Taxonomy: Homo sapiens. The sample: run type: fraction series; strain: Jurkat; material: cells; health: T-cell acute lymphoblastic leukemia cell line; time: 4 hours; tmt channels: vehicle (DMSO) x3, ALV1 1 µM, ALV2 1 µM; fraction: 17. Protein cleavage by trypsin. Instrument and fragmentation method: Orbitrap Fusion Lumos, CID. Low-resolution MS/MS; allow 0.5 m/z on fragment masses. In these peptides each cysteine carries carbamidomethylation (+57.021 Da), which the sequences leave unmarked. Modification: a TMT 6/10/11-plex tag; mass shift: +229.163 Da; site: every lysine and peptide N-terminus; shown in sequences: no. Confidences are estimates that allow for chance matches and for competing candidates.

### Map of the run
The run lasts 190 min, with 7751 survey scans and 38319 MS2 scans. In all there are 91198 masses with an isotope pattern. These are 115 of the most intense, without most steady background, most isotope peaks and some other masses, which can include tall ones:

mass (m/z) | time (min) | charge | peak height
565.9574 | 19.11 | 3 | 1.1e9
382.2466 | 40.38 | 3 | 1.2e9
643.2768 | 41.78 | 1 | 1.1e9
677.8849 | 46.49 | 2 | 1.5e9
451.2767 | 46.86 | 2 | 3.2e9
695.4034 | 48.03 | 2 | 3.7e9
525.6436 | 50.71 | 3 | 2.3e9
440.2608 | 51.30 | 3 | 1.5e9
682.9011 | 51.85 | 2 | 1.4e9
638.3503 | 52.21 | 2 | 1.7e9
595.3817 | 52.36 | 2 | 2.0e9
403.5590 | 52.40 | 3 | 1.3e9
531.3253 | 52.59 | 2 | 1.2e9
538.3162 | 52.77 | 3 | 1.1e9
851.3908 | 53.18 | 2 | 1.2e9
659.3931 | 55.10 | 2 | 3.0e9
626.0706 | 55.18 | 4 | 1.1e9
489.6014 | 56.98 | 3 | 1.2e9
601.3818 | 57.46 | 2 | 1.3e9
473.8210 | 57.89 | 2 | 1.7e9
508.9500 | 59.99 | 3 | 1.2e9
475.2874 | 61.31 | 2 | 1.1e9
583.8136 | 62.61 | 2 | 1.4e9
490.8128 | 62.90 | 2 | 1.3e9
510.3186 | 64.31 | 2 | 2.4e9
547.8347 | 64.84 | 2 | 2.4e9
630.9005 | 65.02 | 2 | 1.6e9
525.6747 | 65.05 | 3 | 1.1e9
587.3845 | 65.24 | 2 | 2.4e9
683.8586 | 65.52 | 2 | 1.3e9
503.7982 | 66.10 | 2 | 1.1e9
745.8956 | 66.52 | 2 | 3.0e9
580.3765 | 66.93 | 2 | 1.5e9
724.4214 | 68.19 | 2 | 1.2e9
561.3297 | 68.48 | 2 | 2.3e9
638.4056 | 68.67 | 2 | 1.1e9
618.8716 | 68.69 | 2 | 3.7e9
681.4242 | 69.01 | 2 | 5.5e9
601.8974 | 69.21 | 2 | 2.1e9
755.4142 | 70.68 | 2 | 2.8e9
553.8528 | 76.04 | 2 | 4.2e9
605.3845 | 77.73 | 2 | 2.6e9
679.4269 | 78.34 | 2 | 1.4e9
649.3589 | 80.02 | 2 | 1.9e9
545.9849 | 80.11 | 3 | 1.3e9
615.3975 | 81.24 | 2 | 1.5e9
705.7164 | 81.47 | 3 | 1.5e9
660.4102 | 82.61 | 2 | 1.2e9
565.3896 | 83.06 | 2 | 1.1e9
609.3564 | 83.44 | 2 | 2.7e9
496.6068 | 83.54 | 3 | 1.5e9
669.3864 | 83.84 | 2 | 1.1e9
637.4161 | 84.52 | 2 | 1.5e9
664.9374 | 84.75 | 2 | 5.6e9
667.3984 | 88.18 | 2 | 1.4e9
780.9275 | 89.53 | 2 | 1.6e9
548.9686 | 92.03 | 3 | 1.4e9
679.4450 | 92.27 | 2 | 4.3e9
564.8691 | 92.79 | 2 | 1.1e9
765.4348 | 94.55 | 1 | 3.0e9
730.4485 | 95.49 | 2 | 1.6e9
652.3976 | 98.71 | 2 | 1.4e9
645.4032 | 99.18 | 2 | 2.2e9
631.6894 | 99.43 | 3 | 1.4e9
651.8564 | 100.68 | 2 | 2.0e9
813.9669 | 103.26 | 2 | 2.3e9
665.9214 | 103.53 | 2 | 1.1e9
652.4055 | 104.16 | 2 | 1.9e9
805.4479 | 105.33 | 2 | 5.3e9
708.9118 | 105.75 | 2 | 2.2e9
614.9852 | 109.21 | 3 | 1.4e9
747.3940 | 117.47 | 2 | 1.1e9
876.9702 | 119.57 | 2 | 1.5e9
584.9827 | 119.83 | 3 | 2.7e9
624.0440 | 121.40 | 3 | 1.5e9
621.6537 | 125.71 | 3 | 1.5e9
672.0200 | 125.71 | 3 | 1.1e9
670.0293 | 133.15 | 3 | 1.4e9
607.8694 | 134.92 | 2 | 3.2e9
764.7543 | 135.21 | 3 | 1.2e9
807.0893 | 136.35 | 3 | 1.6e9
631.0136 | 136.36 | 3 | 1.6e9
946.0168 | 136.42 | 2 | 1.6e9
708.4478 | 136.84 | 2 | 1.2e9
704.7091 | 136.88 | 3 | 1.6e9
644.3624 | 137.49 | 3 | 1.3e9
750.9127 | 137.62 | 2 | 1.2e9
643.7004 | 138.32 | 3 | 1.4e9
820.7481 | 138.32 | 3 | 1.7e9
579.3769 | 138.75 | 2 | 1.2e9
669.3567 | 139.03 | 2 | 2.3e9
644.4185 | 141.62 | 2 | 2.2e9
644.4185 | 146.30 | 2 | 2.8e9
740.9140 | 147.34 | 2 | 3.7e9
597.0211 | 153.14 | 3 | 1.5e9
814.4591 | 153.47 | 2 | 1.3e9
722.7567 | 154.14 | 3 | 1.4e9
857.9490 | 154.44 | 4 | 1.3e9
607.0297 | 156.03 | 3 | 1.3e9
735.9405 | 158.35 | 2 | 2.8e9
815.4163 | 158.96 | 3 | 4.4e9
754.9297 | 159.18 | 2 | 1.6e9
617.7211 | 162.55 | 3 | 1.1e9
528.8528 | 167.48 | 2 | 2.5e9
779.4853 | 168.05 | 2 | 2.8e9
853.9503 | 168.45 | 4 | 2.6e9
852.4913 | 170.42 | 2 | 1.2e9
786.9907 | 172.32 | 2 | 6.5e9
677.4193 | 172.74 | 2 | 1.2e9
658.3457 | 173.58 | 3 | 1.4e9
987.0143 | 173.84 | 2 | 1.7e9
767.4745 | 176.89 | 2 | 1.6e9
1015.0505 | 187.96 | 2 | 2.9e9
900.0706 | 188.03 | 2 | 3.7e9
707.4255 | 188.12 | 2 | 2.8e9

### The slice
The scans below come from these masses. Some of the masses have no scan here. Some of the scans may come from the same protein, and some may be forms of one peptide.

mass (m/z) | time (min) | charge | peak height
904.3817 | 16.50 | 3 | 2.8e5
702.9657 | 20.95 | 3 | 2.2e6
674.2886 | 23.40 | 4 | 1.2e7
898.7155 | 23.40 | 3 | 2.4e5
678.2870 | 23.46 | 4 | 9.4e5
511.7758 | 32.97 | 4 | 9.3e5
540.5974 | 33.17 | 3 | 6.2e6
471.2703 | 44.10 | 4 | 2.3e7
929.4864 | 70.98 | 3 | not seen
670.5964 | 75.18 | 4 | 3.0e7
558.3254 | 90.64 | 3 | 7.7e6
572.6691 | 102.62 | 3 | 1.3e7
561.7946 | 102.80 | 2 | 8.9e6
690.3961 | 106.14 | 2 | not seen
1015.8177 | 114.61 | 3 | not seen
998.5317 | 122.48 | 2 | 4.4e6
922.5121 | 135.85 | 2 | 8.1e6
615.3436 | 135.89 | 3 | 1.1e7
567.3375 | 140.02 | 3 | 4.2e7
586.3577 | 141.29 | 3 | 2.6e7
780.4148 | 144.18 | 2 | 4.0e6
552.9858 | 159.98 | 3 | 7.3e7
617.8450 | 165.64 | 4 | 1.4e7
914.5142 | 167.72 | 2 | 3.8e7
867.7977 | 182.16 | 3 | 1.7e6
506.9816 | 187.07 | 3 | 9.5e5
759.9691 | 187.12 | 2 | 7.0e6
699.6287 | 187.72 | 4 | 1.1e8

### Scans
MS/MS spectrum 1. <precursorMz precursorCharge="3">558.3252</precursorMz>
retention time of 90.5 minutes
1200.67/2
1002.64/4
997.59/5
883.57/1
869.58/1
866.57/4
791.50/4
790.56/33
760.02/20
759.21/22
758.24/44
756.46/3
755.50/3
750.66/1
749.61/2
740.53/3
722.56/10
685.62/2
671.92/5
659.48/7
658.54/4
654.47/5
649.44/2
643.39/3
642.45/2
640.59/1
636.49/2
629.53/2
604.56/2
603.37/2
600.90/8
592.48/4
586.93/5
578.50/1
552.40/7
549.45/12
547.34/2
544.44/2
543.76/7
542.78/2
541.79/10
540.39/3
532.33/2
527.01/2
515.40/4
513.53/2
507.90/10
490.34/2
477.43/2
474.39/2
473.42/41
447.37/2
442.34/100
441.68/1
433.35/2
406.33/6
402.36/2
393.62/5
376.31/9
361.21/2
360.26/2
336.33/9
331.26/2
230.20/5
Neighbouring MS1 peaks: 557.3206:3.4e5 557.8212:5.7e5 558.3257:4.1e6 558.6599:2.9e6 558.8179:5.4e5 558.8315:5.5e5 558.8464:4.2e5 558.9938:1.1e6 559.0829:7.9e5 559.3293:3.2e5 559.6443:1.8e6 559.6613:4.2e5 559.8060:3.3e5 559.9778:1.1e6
Rank 1: TALRPDMWPK (99%)
Assignments: b1 331.26, b4^2 336.33, y1 376.31, b2 402.36, b6^2 442.34, y2 473.42, y2 M+1 474.39, b7^2 507.90, b3 515.40, b8^2 600.90, y8^2 636.49, b9^2 649.44, b4-17 654.47, y3 659.48, y9^2 671.92, y4 790.56, y4 M+1 791.50, b6-17 866.57, b6 883.57, b7-17 997.59, y6 1002.64, b8 1200.67

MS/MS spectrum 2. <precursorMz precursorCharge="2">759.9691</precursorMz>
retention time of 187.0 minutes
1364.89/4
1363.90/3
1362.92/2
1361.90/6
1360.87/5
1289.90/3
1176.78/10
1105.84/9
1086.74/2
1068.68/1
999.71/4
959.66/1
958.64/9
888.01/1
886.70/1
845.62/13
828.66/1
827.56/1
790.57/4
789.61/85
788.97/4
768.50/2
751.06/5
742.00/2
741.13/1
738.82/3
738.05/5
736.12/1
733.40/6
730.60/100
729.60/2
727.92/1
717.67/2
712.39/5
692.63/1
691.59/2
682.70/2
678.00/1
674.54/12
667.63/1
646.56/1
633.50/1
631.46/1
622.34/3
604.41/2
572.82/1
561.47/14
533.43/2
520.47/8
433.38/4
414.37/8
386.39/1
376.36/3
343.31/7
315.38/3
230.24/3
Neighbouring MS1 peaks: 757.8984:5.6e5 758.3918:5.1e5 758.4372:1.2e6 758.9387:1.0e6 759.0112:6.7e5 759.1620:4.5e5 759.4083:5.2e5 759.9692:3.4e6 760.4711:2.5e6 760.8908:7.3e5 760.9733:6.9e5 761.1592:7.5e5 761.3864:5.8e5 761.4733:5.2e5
Rank 1: LAFLDPISGK (99%)
Assignments: a1 315.38, b1 343.31, y1 376.36, a2 386.39, b2 414.37, y2 433.38, y3 520.47, a3 533.43, b3 561.47, y4 633.50, b4 674.54, y5 730.60, prec-18^2 751.06, b5 789.61, b5 M+1 790.57, y6 845.62, y7 958.64, y7 M+1 959.66, b7 999.71, b8-18 1068.68, b8 1086.74, y8 1105.84, y9 1176.78

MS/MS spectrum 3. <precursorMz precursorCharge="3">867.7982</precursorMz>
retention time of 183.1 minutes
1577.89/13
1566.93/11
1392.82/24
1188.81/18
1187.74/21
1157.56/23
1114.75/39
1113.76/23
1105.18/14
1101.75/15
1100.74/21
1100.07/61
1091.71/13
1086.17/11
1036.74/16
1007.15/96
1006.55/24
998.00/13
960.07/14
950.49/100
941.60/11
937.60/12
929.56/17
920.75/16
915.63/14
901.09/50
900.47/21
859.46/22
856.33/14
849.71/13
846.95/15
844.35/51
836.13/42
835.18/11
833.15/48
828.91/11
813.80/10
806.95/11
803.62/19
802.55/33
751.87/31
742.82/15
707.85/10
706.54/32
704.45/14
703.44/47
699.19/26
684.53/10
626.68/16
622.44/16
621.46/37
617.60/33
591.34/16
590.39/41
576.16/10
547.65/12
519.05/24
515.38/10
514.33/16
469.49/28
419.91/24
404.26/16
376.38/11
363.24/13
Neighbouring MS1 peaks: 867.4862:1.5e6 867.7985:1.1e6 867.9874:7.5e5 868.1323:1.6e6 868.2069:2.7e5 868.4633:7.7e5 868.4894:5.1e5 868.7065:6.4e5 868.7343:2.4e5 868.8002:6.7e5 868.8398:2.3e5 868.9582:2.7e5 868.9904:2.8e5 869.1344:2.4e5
Rank 1: FHPNLVVGGTYSGQIVLWDNR (99%)
Assignments: b4^2 363.24, y3 404.26, b5^2 419.91, b6^2 469.49, b2 514.33, b7^2 519.05, b8^2 547.65, b9^2 576.16, y4 590.39, y4 M+1 591.34, b10-18^2 617.60, b10^2 626.68, b11-18^2 699.19, y5 703.44, y5 M+1 704.45, b11^2 707.85, y20^3 or b12-18^2 742.82, b12^2 751.87, y6 802.55, y6 M+1 803.62, y15^2 833.15, b14-18^2 835.18, b14^2 844.35, b15^2 900.47, y7 915.63, b6 937.60, b16^2 950.49, b17^2 1006.55, b7 1036.74, b18^2 1100.07, y9 1100.74, y9 M+1 1101.75, b19^2 1157.56, y10 1187.74, y10 M+1 1188.81

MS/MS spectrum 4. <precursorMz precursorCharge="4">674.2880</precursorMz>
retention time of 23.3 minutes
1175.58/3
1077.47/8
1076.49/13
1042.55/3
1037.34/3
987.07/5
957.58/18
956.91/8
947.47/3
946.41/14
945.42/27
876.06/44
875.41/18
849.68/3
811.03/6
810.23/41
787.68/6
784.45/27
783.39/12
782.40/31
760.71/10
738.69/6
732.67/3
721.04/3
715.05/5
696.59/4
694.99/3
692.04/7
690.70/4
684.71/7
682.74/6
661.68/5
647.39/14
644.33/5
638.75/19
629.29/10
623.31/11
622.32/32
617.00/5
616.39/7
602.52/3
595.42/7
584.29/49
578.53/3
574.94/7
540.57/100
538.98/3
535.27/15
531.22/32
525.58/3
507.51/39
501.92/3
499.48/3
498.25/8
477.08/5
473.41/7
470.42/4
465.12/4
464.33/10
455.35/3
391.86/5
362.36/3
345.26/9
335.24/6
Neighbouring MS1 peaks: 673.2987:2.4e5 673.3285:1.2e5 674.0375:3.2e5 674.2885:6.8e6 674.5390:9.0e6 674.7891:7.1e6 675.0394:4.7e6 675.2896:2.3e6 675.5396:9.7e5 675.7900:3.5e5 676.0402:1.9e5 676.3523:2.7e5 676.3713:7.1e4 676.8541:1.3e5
Rank 1: DLHQNCPHCQVMYCSAECR (99%)
Assignments: y2 335.24, b1 345.26, y3 464.33, b10^3 507.51, y4 535.27, b11^3 540.57, b12^3 584.29, b3 595.42, b8^2 616.39, y5 622.32, y5 M+1 623.31, b10^2 760.71, y6 782.40, y6 M+1 783.39, y18^3 784.45, b11^2 810.23, b12^2 875.41, y7 945.42, y7 M+1 946.41, y8 1076.49, y8 M+1 1077.47

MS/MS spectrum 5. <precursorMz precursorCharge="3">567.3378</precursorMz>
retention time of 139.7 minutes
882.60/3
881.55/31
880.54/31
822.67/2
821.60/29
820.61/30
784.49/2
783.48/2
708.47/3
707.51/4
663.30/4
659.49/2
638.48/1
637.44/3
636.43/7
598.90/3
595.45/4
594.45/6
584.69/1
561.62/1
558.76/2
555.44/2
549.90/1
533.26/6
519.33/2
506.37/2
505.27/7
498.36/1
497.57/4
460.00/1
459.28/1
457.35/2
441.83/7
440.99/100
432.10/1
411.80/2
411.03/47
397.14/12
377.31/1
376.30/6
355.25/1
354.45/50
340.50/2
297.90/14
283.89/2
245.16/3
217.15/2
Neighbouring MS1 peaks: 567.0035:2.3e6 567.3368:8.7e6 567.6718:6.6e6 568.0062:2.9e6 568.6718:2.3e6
Rank 1: AVGHLIPFMEK (99%)
Assignments: b4^2 297.90, b5^2 354.45, y1 376.30, y1 M+1 377.31, b6^2 411.03, y5^2 440.99, y6^2 497.57, y2 505.27, y2 M+1 506.37, b4 594.45, y3 636.43, y3 M+1 637.44, b5 707.51, y4 783.48, y4 M+1 784.49, b6 820.61, y5 880.54

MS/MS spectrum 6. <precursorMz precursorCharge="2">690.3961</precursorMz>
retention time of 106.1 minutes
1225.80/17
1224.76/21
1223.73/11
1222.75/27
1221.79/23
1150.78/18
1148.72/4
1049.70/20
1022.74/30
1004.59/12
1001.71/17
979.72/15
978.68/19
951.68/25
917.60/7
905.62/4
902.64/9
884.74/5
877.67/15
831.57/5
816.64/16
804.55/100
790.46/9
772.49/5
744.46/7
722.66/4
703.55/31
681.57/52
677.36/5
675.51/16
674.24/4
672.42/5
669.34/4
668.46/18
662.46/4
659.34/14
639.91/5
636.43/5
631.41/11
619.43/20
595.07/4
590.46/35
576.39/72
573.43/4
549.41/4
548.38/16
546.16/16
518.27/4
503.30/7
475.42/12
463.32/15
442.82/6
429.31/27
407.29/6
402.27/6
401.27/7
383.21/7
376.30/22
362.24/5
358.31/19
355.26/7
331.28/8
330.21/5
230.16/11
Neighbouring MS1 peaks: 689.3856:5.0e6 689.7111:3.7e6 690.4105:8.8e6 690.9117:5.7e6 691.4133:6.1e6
Rank 1: TATGAISAVFGR (99%)
Assignments: b1 331.28, y3-17 362.24, a3 475.42, b3 503.30, y6-17 619.43, b5 631.41, y6 636.43, prec-18^2 681.57, b6 744.46, b7 831.57, y9 877.67, b8-18 884.74, b8 902.64, y10 978.68, b9 1001.71, y11 1049.70, b10 1148.72

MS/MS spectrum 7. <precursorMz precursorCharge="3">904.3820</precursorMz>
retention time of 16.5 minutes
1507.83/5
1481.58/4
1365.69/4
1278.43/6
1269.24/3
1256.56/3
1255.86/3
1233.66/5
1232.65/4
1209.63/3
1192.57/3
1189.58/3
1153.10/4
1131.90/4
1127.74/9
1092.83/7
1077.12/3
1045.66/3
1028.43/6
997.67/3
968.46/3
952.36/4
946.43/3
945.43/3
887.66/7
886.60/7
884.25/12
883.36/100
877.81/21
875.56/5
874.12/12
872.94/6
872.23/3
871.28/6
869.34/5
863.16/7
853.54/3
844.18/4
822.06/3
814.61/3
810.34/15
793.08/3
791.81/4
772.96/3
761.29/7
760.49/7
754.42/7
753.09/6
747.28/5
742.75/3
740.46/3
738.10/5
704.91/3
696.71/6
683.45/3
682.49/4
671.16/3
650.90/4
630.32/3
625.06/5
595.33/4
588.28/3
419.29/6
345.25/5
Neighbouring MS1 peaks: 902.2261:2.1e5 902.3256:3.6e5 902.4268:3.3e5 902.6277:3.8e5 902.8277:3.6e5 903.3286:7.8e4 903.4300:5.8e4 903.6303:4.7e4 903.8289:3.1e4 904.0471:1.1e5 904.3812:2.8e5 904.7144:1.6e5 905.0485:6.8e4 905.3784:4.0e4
Rank 1: DLHQNCPHCQVM(ox)YCSAECR as its M+1 isotope (98%)
Assignments: b1 345.25, b3 595.33, y11^2 740.46, b10^2 760.49, b11^2 810.34, b12^2 883.36, y7 945.43, b6 997.67

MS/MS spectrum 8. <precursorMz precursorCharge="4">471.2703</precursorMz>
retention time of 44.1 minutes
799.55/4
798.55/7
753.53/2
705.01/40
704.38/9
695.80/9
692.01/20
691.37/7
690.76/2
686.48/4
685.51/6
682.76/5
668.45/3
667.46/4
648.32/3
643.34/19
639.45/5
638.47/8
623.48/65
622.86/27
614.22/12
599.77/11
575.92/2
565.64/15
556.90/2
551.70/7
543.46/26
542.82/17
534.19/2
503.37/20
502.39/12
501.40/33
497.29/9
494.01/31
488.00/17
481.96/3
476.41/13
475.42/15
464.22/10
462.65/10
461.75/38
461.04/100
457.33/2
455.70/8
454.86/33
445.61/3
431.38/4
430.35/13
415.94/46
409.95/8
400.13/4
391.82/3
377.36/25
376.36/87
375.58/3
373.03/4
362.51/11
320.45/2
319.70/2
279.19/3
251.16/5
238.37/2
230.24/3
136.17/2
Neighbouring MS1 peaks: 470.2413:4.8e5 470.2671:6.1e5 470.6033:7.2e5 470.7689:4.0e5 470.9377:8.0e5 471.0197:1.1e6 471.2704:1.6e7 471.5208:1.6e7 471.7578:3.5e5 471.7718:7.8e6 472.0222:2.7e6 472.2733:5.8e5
Rank 1: SLAPSIHGHDYVK (99%)
Assignments: immonium Y 136.17, y7^3 362.51, y1 376.36, y1 M+1 377.36, b10^3 415.94, b2 430.35, b2 M+1 431.38, y10^3 461.75, y2 475.42, b8-18^2 488.00, b8^2 or b12-18^3 497.29, b3 501.40, b3 M+1 502.39, b12^3 503.37, y7^2 542.82, b9^2 565.64, y8^2 599.77, b10^2 622.86, y3 638.47, y9^2 643.34, b5-18 667.46, b5 685.51, y10^2 691.37, b11^2 704.38, y4 753.53, b6 798.55, b6 M+1 799.55

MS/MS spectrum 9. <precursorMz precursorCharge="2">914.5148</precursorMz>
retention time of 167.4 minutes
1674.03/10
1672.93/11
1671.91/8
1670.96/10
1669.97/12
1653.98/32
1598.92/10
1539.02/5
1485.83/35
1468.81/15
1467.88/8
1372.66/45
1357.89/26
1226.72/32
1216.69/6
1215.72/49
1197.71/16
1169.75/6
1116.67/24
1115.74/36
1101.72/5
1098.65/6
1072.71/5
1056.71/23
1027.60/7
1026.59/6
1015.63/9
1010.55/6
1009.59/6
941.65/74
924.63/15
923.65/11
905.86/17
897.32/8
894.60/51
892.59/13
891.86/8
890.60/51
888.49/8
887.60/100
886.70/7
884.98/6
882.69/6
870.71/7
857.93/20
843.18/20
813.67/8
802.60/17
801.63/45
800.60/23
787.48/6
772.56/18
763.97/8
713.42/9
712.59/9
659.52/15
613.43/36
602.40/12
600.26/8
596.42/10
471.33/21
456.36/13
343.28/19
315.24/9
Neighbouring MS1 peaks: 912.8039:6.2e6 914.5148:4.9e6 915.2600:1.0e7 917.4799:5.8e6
Rank 1: IQMGIDQTVPLLDR (99%)
Assignments: a1 315.24, b1 343.28, b2 or y8^2 471.33, y5-17 596.42, b3 602.40, y5 613.43, b4 659.52, y6 712.59, b5 772.56, y7 813.67, b6-17 870.71, b6 887.60, b6 M+1 888.49, prec-18^2 905.86, y8-18 923.65, y8-17 924.63, y8 941.65, b7 1015.63, y9 1056.71, b8-18 1098.65, b8 1116.67, y10 1169.75, b9-18 1197.71, b9 1215.72, b9 M+1 1216.69, y11 1226.72, y12 1357.89, y13-18 1467.88, y13-17 1468.81, y13 1485.83, b12 1539.02, b13 1653.98

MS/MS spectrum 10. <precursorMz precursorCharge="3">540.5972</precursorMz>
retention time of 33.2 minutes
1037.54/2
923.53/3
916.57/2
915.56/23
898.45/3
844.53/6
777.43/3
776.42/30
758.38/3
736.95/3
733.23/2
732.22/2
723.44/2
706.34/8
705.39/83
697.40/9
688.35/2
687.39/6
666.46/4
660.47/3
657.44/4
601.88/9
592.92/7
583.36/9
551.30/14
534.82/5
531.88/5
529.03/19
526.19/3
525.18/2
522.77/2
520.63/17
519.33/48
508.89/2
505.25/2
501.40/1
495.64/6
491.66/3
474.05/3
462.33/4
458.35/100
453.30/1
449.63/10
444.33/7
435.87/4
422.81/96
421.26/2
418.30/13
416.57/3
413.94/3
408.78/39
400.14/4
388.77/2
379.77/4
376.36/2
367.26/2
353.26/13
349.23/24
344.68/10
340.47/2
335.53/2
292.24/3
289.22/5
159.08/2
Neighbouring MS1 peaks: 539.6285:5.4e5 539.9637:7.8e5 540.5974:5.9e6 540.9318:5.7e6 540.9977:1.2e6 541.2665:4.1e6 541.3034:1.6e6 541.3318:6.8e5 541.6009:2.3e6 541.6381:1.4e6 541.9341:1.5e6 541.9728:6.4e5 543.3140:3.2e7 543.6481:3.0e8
Rank 1: HSENFAWTENR (99%)
Assignments: y2 289.22, b3^2 292.24, b4^2 349.23, y5^2 353.26, b1 367.26, y6-18^2 379.77, y6^2 388.77, y3 418.30, b5^2 422.81, b6-18^2 or b6-17^2 449.63, b6^2 458.35, y7^2 462.33, y4 519.33, b7^2 551.30, b3 583.36, b8^2 601.88, b9^2 666.46, y5-18 687.39, b4 697.40, y5 705.39, y5 M+1 706.34, y6-18 758.38, y6 776.42, y6 M+1 777.43, b5 844.53, b6-17 898.45, b6 915.56, b6 M+1 916.57, y7 923.53, y8 1037.54

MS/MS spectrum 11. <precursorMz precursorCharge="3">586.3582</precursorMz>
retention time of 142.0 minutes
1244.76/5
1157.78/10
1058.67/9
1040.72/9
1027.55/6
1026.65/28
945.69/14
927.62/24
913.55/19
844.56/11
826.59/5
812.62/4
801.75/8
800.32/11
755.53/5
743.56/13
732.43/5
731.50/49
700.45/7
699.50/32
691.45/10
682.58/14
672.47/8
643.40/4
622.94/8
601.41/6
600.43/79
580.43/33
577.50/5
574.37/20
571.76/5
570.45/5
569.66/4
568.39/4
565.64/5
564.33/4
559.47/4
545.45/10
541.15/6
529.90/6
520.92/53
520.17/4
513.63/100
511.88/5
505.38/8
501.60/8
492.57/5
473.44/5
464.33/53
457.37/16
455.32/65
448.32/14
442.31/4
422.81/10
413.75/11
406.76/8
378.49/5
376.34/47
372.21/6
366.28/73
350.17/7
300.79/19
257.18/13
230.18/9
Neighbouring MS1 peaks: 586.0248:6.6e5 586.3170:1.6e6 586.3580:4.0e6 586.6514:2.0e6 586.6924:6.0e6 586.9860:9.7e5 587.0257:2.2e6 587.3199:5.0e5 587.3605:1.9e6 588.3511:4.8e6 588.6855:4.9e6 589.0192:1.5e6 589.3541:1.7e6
Rank 1: LESIATTLVSHK (99%)
Assignments: y2^2 257.18, y3^2 300.79, y1 376.34, y5^2 406.76, b6-18^2 413.75, b6^2 422.81, y6-18^2 448.32, y6^2 457.37, b7-18^2 464.33, b7^2 473.44, b8-18^2 520.92, b8^2 529.90, b3 559.47, b9-18^2 570.45, prec-18^3 580.43, y3 600.43, y3 M+1 601.41, b10^2 622.94, y10^2 643.40, b4 672.47, b11-18^2 682.58, b11^2 691.45, y4 699.50, y4 M+1 700.45, b5 743.56, y5 812.62, b6-18 826.59, b6 844.56, y6 913.55, b7-18 927.62, b7 945.69, b8-18 1040.72, b8 1058.67, b9 1157.78, b10 1244.76

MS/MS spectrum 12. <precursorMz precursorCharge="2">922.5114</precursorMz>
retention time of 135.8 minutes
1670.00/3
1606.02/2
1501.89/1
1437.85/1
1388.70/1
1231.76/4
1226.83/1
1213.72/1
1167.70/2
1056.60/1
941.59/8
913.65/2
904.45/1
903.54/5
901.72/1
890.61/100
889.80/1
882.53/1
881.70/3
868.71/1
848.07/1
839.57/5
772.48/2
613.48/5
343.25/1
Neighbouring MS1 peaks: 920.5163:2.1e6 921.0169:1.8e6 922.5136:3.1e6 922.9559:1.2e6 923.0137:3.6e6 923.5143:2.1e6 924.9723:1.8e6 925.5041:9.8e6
Relative to scan 9, the neutral mass is about 15.99 Da heavier. The peaks in common include scan 9's y5 and y8. Shifted by that mass: scan 9's b6 to 903.54, b9 to 1231.76, b13 to 1670.00.
Rank 1: IQM(ox)GIDQTVPLLDR (90%)
Assignments: y5 613.48, b6 903.54, b6 M+1 904.45, prec-18^2 913.65, y8 941.59, b9-18 1213.72, b9 1231.76, b13 1670.00

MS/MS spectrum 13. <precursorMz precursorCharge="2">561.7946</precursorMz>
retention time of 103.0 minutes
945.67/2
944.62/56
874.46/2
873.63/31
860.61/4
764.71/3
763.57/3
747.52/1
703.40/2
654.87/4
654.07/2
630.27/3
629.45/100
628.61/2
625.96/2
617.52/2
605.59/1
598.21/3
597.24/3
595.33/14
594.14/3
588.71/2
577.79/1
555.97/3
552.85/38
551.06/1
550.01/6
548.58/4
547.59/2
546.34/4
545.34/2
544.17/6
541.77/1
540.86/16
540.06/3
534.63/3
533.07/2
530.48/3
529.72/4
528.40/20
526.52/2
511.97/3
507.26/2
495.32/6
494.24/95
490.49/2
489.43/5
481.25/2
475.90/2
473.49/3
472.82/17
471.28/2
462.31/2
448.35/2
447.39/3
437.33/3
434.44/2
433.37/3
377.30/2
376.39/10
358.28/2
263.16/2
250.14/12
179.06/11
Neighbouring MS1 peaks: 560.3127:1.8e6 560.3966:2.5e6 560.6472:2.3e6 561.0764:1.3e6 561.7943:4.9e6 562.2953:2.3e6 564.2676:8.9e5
Rank 1: QGLTPFAC (98%)
Assignments: y1 179.06, y2 250.14, y4 494.24, y4 M+1 495.32, b3 528.40, prec-18^2 552.85, y5 595.33, b4 629.45, b4 M+1 630.27, b6 873.63, b6 M+1 874.46, b7 944.62, b7 M+1 945.67

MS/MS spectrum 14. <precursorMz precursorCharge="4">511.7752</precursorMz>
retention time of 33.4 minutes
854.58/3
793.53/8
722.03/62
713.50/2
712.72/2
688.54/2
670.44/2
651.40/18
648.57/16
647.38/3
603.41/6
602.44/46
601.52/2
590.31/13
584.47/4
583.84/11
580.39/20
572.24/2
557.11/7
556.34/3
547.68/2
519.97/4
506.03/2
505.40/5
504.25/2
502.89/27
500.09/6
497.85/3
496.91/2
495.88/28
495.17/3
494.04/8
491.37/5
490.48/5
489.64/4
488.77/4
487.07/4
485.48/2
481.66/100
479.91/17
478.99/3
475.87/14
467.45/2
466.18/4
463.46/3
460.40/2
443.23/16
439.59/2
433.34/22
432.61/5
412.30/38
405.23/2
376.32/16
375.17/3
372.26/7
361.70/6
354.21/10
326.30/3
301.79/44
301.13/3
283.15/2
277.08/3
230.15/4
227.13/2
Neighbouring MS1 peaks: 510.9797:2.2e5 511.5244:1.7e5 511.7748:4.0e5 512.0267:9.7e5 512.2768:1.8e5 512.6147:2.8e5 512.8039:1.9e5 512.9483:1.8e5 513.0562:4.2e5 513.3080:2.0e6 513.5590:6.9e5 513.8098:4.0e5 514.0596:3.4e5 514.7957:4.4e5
Rank 1: DHQTITIQEM(ox)PEK (99%)
Assignments: y3^2 301.79, y1 376.32, y2 505.40, b8^2 583.84, y3 602.44, y3 M+1 603.41, b9^2 648.57, b10^2 722.03

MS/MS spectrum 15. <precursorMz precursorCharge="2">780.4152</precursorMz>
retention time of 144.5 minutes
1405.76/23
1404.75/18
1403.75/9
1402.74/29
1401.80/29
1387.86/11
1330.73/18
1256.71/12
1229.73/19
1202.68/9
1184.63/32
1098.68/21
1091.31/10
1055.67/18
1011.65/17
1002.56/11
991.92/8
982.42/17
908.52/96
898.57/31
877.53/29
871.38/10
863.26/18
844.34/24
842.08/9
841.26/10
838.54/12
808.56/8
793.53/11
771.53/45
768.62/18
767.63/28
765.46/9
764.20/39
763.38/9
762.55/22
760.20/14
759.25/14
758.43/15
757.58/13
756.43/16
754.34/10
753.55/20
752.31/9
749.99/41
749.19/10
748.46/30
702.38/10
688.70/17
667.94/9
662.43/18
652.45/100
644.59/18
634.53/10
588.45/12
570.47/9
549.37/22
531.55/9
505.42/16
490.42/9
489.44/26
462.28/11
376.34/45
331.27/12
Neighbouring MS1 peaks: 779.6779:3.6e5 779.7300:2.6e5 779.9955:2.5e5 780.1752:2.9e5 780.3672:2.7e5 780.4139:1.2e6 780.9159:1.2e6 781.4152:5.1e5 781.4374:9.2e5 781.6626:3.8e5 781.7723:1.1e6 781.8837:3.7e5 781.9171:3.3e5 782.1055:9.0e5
Rank 1: TMSIMDFEK (99%)
Assignments: b1 331.27, y1 376.34, b2 462.28, y2 505.42, b3 549.37, y3 652.45, b4 662.43, a5 765.46, y4 767.63, prec-18^2 771.53, b5 793.53, y5 898.57, b6 908.52, y6 1011.65, b7 1055.67, y7 1098.68, b8 1184.63, y8 1229.73

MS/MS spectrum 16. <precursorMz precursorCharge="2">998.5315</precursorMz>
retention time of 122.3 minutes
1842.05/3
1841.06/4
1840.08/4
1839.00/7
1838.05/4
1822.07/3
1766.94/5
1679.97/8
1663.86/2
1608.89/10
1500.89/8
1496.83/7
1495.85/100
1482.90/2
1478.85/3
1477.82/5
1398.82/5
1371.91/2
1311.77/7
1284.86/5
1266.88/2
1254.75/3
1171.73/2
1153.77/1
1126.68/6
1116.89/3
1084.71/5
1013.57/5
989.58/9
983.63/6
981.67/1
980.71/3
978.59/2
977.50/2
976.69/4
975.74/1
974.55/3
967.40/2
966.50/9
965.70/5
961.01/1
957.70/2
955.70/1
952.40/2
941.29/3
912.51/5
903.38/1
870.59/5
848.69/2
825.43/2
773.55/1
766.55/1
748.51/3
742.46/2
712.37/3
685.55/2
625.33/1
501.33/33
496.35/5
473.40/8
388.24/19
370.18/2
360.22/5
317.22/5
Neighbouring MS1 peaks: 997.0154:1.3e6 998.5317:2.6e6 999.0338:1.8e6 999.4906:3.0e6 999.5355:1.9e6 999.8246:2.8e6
Rank 1: SALPSGQLTSLSEYASR (99%)
Assignments: b1 317.22, a2 360.22, b2 388.24, a3 473.40, y4 496.35, b3 501.33, y5 625.33, b5 685.55, y6 712.37, y14^2 748.51, y7 825.43, b7 870.59, y8 912.51, b8-18 965.70, b8-17 966.50, b8-17 M+1 967.40, b8 983.63, prec-18^2 989.58, y9 1013.57, b9 1084.71, y10 1126.68, b10-18 1153.77, b10 1171.73, y11 1254.75, b11 1284.86, y12 1311.77, b12 1371.91, y13 1398.82, y14-18 1477.82, b13-18 1482.90, y14 1495.85, y14 M+1 1496.83, b13 1500.89, y15 1608.89, y16 1679.97, b16 1822.07

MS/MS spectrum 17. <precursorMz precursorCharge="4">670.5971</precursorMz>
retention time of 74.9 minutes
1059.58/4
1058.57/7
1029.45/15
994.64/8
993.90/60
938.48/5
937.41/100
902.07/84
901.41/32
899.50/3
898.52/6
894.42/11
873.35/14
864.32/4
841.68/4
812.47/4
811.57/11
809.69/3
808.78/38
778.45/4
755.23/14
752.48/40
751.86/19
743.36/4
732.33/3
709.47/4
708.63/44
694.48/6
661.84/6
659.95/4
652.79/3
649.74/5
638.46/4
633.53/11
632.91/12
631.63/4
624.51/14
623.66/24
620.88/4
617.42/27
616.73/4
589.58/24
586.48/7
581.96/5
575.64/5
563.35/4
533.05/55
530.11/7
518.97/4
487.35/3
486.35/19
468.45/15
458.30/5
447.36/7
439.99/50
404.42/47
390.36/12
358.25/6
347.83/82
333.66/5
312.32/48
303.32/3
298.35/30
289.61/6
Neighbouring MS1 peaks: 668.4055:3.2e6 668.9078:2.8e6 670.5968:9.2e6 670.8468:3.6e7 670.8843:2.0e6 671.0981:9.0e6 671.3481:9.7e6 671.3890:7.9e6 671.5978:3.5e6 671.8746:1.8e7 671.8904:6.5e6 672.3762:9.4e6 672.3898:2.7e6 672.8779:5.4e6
Rank 1: QQHALAGEISPFLCSGSHQVQR (99%)
Assignments: y2 303.32, b3^2 312.32, b4^2 347.83, b1 358.25, b5^2 404.42, b6^2 439.99, a2 458.30, b7^2 468.45, b2 486.35, b2 M+1 487.35, b8^2 533.05, b9^2 589.58, b10^2 632.91, y11^2 659.95, b4 694.48, y12^2 708.63, y13^2 751.86, b12^2 755.23, y14^2 808.78, y7 or b13^2 811.57, y15^2 873.35, y8 898.52, y8 M+1 899.50, y16^2 901.41, y17^2 937.41, y18^2 993.90, y19^2 1029.45, y9 1058.57, y9 M+1 1059.58

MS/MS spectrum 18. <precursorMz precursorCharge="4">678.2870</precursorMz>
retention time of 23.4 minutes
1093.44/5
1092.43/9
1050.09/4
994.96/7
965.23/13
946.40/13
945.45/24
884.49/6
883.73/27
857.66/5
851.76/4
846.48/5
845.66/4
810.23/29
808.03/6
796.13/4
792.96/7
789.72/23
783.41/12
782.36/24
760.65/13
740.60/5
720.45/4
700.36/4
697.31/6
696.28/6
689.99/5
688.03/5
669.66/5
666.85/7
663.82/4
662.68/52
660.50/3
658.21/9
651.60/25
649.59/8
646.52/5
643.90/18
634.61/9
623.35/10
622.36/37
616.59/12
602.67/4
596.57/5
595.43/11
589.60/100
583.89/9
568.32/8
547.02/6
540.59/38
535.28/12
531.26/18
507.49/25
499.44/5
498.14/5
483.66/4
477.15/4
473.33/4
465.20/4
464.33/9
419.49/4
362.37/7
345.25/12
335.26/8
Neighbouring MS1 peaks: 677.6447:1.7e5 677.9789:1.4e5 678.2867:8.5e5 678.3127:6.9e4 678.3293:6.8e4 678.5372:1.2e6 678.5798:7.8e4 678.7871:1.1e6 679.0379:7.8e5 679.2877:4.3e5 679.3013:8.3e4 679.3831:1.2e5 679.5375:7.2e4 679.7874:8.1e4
Against scan 4, the neutral mass is about 16.00 Da heavier. Shared peaks include scan 4's b11^2, b11^3, y2, y3, y4, y5, y6 and y7. Shifted by that mass, divided by the ion's charge: that scan's b12^2 to 883.73, b12^3 to 589.60, y8 to 1092.43, y18^3 to 789.72.
Rank 1: DLHQNCPHCQVM(ox)YCSAECR (99%)
Assignments: y2 335.26, b1 345.25, b4^2 362.37, y3 464.33, y3 M+1 465.20, y7^2 473.33, b10^3 507.49, y4 535.28, b11^3 540.59, b12^3 589.60, b3 595.43, b3 M+1 596.57, b8^2 616.59, y5 622.36, y5 M+1 623.35, b13^3 643.90, y10^2 660.50, y11^2 740.60, b10^2 760.65, y6 782.36, y6 M+1 783.41, y18^3 789.72, b11^2 810.23, b12^2 883.73, y7 945.45, y7 M+1 946.40, b13^2 965.23, y8 1092.43, y8 M+1 1093.44

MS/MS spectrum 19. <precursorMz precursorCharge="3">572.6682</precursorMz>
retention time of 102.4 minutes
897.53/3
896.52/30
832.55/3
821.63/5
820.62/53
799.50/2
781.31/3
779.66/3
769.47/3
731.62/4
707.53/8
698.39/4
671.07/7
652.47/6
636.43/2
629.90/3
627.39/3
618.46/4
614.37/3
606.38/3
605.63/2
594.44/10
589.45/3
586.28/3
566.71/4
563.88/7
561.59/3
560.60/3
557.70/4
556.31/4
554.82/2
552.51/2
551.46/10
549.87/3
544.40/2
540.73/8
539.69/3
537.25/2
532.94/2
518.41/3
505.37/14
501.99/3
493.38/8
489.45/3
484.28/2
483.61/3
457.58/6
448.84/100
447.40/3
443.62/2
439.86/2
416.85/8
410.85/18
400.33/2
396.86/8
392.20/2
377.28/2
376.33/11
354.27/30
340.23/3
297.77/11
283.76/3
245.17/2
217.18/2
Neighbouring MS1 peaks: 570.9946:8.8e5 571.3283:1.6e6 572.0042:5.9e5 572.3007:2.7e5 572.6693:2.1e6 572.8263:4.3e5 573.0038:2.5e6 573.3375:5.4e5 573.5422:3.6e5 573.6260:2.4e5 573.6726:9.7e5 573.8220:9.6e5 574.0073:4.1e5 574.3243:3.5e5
Relative to scan 5, the neutral mass is about 15.99 Da heavier. Recurring here: scan 5's b4, b4^2, b5, b5^2, b6, b6^2, y1 and y2. Moved by the same mass, divided by the ion's charge: that scan's y3 to 652.47, y4 to 799.50, y5 to 896.52, y5^2 to 448.84.
Rank 1: AVGHLIPFM(ox)EK (99%)
Assignments: b4^2 297.77, b5^2 354.27, y1 376.33, y1 M+1 377.28, b2 400.33, b6^2 410.85, y5^2 448.84, y2 505.37, b8^2 532.94, b4 594.44, b9^2 606.38, y3 652.47, b10^2 671.07, b5 707.53, y4 799.50, b6 820.62, b6 M+1 821.63, y5 896.52, y5 M+1 897.53

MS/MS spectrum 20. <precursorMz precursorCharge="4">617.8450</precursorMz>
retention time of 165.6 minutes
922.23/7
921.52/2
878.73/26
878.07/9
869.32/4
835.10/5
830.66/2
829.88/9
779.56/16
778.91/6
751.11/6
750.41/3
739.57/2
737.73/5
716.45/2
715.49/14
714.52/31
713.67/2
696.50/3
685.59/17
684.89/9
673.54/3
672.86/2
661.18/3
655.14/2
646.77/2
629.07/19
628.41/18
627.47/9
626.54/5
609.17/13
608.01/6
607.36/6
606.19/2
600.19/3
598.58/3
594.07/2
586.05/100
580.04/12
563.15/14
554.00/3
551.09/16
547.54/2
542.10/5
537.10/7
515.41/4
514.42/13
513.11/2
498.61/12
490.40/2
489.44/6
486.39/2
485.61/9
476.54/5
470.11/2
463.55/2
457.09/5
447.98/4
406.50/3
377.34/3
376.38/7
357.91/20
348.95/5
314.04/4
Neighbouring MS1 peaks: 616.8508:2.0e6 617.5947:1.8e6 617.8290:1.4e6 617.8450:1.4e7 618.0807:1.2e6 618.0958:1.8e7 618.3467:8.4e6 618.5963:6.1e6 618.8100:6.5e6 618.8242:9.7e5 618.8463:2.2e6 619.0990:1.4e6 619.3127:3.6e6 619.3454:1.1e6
Rank 1: FHISPTGMIMEGAQLHIK (99%)
Assignments: b4^2 357.91, y1 376.38, b7^2 485.61, y2 489.44, y2 M+1 490.40, y7^2 498.61, b2 514.42, b2 M+1 515.41, b8^2 551.09, y8^2 563.15, y14^3 586.05, y3 626.54, b3 627.47, y9^2 628.41, y10^2 684.89, b4-18 696.50, b4 714.52, b4 M+1 715.49, y13^2 829.88, y14^2 878.07

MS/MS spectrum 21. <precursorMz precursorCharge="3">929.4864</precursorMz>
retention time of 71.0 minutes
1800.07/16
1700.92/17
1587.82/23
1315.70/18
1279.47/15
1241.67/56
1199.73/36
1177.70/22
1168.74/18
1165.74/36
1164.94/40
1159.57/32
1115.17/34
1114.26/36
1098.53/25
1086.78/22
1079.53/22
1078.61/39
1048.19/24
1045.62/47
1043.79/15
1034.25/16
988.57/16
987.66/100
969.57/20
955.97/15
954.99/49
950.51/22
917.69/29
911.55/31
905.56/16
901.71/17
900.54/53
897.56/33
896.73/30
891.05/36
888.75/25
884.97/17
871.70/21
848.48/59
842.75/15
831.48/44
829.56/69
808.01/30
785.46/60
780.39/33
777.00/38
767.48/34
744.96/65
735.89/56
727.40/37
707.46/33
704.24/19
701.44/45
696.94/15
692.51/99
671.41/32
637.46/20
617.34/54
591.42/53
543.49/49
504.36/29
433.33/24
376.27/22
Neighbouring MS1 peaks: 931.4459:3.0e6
Rank 1: EAIQCVDNNQSVLVSAHTSAGK (99%)
Assignments: y1 376.27, y2 433.33, y3 504.36, b3 or y14^3 543.49, y4 591.42, b9^2 637.46, b4 671.41, y5 692.51, b11-18^2 735.89, b11^2 744.96, b12-18^2 785.46, y6 829.56, b5 831.48, y15^2 871.70, y7 or b14^2 900.54, y8-18 or y17-18^2 969.57, y8 987.66, y8 M+1 988.57, b7 1045.62, b17^2 1048.19, y9 1086.78, b18^2 1098.53, b8 1159.57, b20-18^2 1168.74, b20^2 1177.70, y10 1199.73, b12 1587.82, b13 1700.92, b14 1800.07

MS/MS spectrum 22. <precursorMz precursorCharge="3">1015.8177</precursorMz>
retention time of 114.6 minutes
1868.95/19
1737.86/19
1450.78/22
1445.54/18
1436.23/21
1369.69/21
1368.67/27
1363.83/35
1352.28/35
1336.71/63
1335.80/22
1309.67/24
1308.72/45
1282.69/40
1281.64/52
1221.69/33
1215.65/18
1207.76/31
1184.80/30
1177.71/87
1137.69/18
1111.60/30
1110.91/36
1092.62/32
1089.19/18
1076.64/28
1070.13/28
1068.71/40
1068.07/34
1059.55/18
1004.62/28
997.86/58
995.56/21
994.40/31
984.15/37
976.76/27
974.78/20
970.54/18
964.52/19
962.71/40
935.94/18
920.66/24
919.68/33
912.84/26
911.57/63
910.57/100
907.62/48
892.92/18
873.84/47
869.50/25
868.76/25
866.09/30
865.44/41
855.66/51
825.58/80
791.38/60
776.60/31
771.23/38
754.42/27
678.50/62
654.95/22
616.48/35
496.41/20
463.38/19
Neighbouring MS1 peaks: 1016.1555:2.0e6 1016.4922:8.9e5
Rank 1: LSSVCMGQEDNMTSVTNHFSQSK (99%)
Assignments: y2 463.38, b4 616.48, y4 678.50, b5 776.60, b12^2 791.38, y5 825.58, y13^2 855.66, b6 907.62, y14^2 912.84, y6 962.71, b7 964.52, b16-18^2 976.76, y7-17 1059.55, y17^2 1070.13, y7 1076.64, b8 1092.62, b18^2 1110.91, y8 1177.71, b19^2 1184.80, y19^2 1215.65, b9 1221.69, y21^2 1308.72, b22^2 1335.80, b10 1336.71, y22^2 1352.28, y10 1363.83, b11 1450.78, b15 1868.95

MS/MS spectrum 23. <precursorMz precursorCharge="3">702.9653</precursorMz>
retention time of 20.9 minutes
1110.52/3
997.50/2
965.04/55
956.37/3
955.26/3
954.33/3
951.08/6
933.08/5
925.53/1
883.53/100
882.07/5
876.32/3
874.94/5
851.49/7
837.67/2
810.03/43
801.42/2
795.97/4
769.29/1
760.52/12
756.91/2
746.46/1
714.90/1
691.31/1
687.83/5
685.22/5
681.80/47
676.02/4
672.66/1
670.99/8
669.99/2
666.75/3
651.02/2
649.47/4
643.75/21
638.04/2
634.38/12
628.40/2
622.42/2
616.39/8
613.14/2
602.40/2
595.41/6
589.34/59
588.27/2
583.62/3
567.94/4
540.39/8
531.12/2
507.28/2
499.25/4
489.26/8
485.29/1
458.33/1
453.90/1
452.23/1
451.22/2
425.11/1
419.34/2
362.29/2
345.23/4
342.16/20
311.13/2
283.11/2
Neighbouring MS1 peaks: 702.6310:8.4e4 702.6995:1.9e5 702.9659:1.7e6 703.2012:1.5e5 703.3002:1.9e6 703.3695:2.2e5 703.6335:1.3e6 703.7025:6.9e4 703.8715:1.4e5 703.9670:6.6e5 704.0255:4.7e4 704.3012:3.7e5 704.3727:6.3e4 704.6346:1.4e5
Against scan 18, this peptide measures about 603.24 Da lighter. The peaks in common include that scan's b4^2, b8^2, b10^2, b11^2, b12^2, b12^3, b13^2 and b13^3. Moved by the same mass: that scan's y7 to 342.16 (y2 here), y8 to 489.26 (y3 here).
Rank 1: DLHQNCPHCQVM(ox)YC (99%)
Assignments: y2 342.16, b1 345.23, b4^2 362.29, b5^2 419.34, y3 489.26, b12^3 589.34, b3 595.41, b8^2 616.39, b13^3 643.75, y11^2 756.91, b10^2 760.52, b11^2 810.03, b5 837.67, y6 876.32, y13^2 882.07, b12^2 883.53, b13^2 965.04, y8 1110.52

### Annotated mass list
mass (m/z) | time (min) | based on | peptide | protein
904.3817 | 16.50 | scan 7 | DLHQNCPHCQVM(ox)YCSAECR as its M+1 isotope | SMYD5
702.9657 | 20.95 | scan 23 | DLHQNCPHCQVM(ox)YC | SMYD5
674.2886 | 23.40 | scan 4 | DLHQNCPHCQVMYCSAECR | SMYD5
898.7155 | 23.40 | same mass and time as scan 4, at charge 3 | DLHQNCPHCQVMYCSAECR | SMYD5
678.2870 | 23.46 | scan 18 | DLHQNCPHCQVM(ox)YCSAECR | SMYD5
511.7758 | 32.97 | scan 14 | DHQTITIQEM(ox)PEK | MCM3
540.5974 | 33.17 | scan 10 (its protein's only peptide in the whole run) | HSENFAWTENR | GPBP1 (rests on one peptide)
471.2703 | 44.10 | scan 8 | SLAPSIHGHDYVK | MCM3
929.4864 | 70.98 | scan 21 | EAIQCVDNNQSVLVSAHTSAGK | MTREX
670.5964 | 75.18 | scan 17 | QQHALAGEISPFLCSGSHQVQR | TRRAP
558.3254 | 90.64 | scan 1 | TALRPDMWPK | TRRAP
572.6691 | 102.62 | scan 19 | AVGHLIPFM(ox)EK | MTR
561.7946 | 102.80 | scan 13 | QGLTPFAC | ANKFY1
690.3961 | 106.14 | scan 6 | TATGAISAVFGR | TRRAP
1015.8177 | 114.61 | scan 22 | LSSVCMGQEDNMTSVTNHFSQSK | RAD18
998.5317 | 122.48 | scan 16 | SALPSGQLTSLSEYASR | TRAP1
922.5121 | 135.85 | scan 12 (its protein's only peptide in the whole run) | IQM(ox)GIDQTVPLLDR | BORCS5 (rests on one peptide)
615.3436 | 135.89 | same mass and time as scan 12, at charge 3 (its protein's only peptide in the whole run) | IQM(ox)GIDQTVPLLDR | BORCS5 (rests on one peptide)
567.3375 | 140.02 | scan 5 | AVGHLIPFMEK | MTR
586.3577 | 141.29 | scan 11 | LESIATTLVSHK | ANKFY1
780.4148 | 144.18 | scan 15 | TMSIMDFEK | DHX57
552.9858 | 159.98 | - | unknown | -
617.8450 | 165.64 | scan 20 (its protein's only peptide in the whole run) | FHISPTGMIMEGAQLHIK | PECAM1 (rests on one peptide)
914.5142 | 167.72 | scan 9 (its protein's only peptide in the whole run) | IQMGIDQTVPLLDR | BORCS5 (rests on one peptide)
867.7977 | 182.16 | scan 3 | FHPNLVVGGTYSGQIVLWDNR | DYNC1I2 (or a close relative)
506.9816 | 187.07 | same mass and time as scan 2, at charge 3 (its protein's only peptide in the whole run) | LAFLDPISGK | BRWD3 (rests on one peptide)
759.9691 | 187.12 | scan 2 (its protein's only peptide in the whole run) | LAFLDPISGK | BRWD3 (rests on one peptide)
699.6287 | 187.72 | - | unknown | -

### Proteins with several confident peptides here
- Scans 1, 6 and 17: 3 peptides of Transformation/transcription domain-associated protein (TRRAP, Q9Y4A5). These scans cover residues 2063-2074, 2132-2141 and 2644-2665 of its 3859 residues.
- Scans 4, 7, 18 and 23: 2 peptides of Protein-lysine N-trimethyltransferase SMYD5 (SMYD5, Q6GMV2). These scans cover residues 106-124 of its 418 residues.
- Scans 8 and 14: 2 peptides of DNA replication licensing factor MCM3 (MCM3, P25205). These scans cover residues 195-207 and 302-314 of its 808 residues.
- Scans 11 and 13: 2 peptides of Rabankyrin-5 (ANKFY1, Q9P2R3). These scans cover residues 268-279 and 836-843 of its 1169 residues.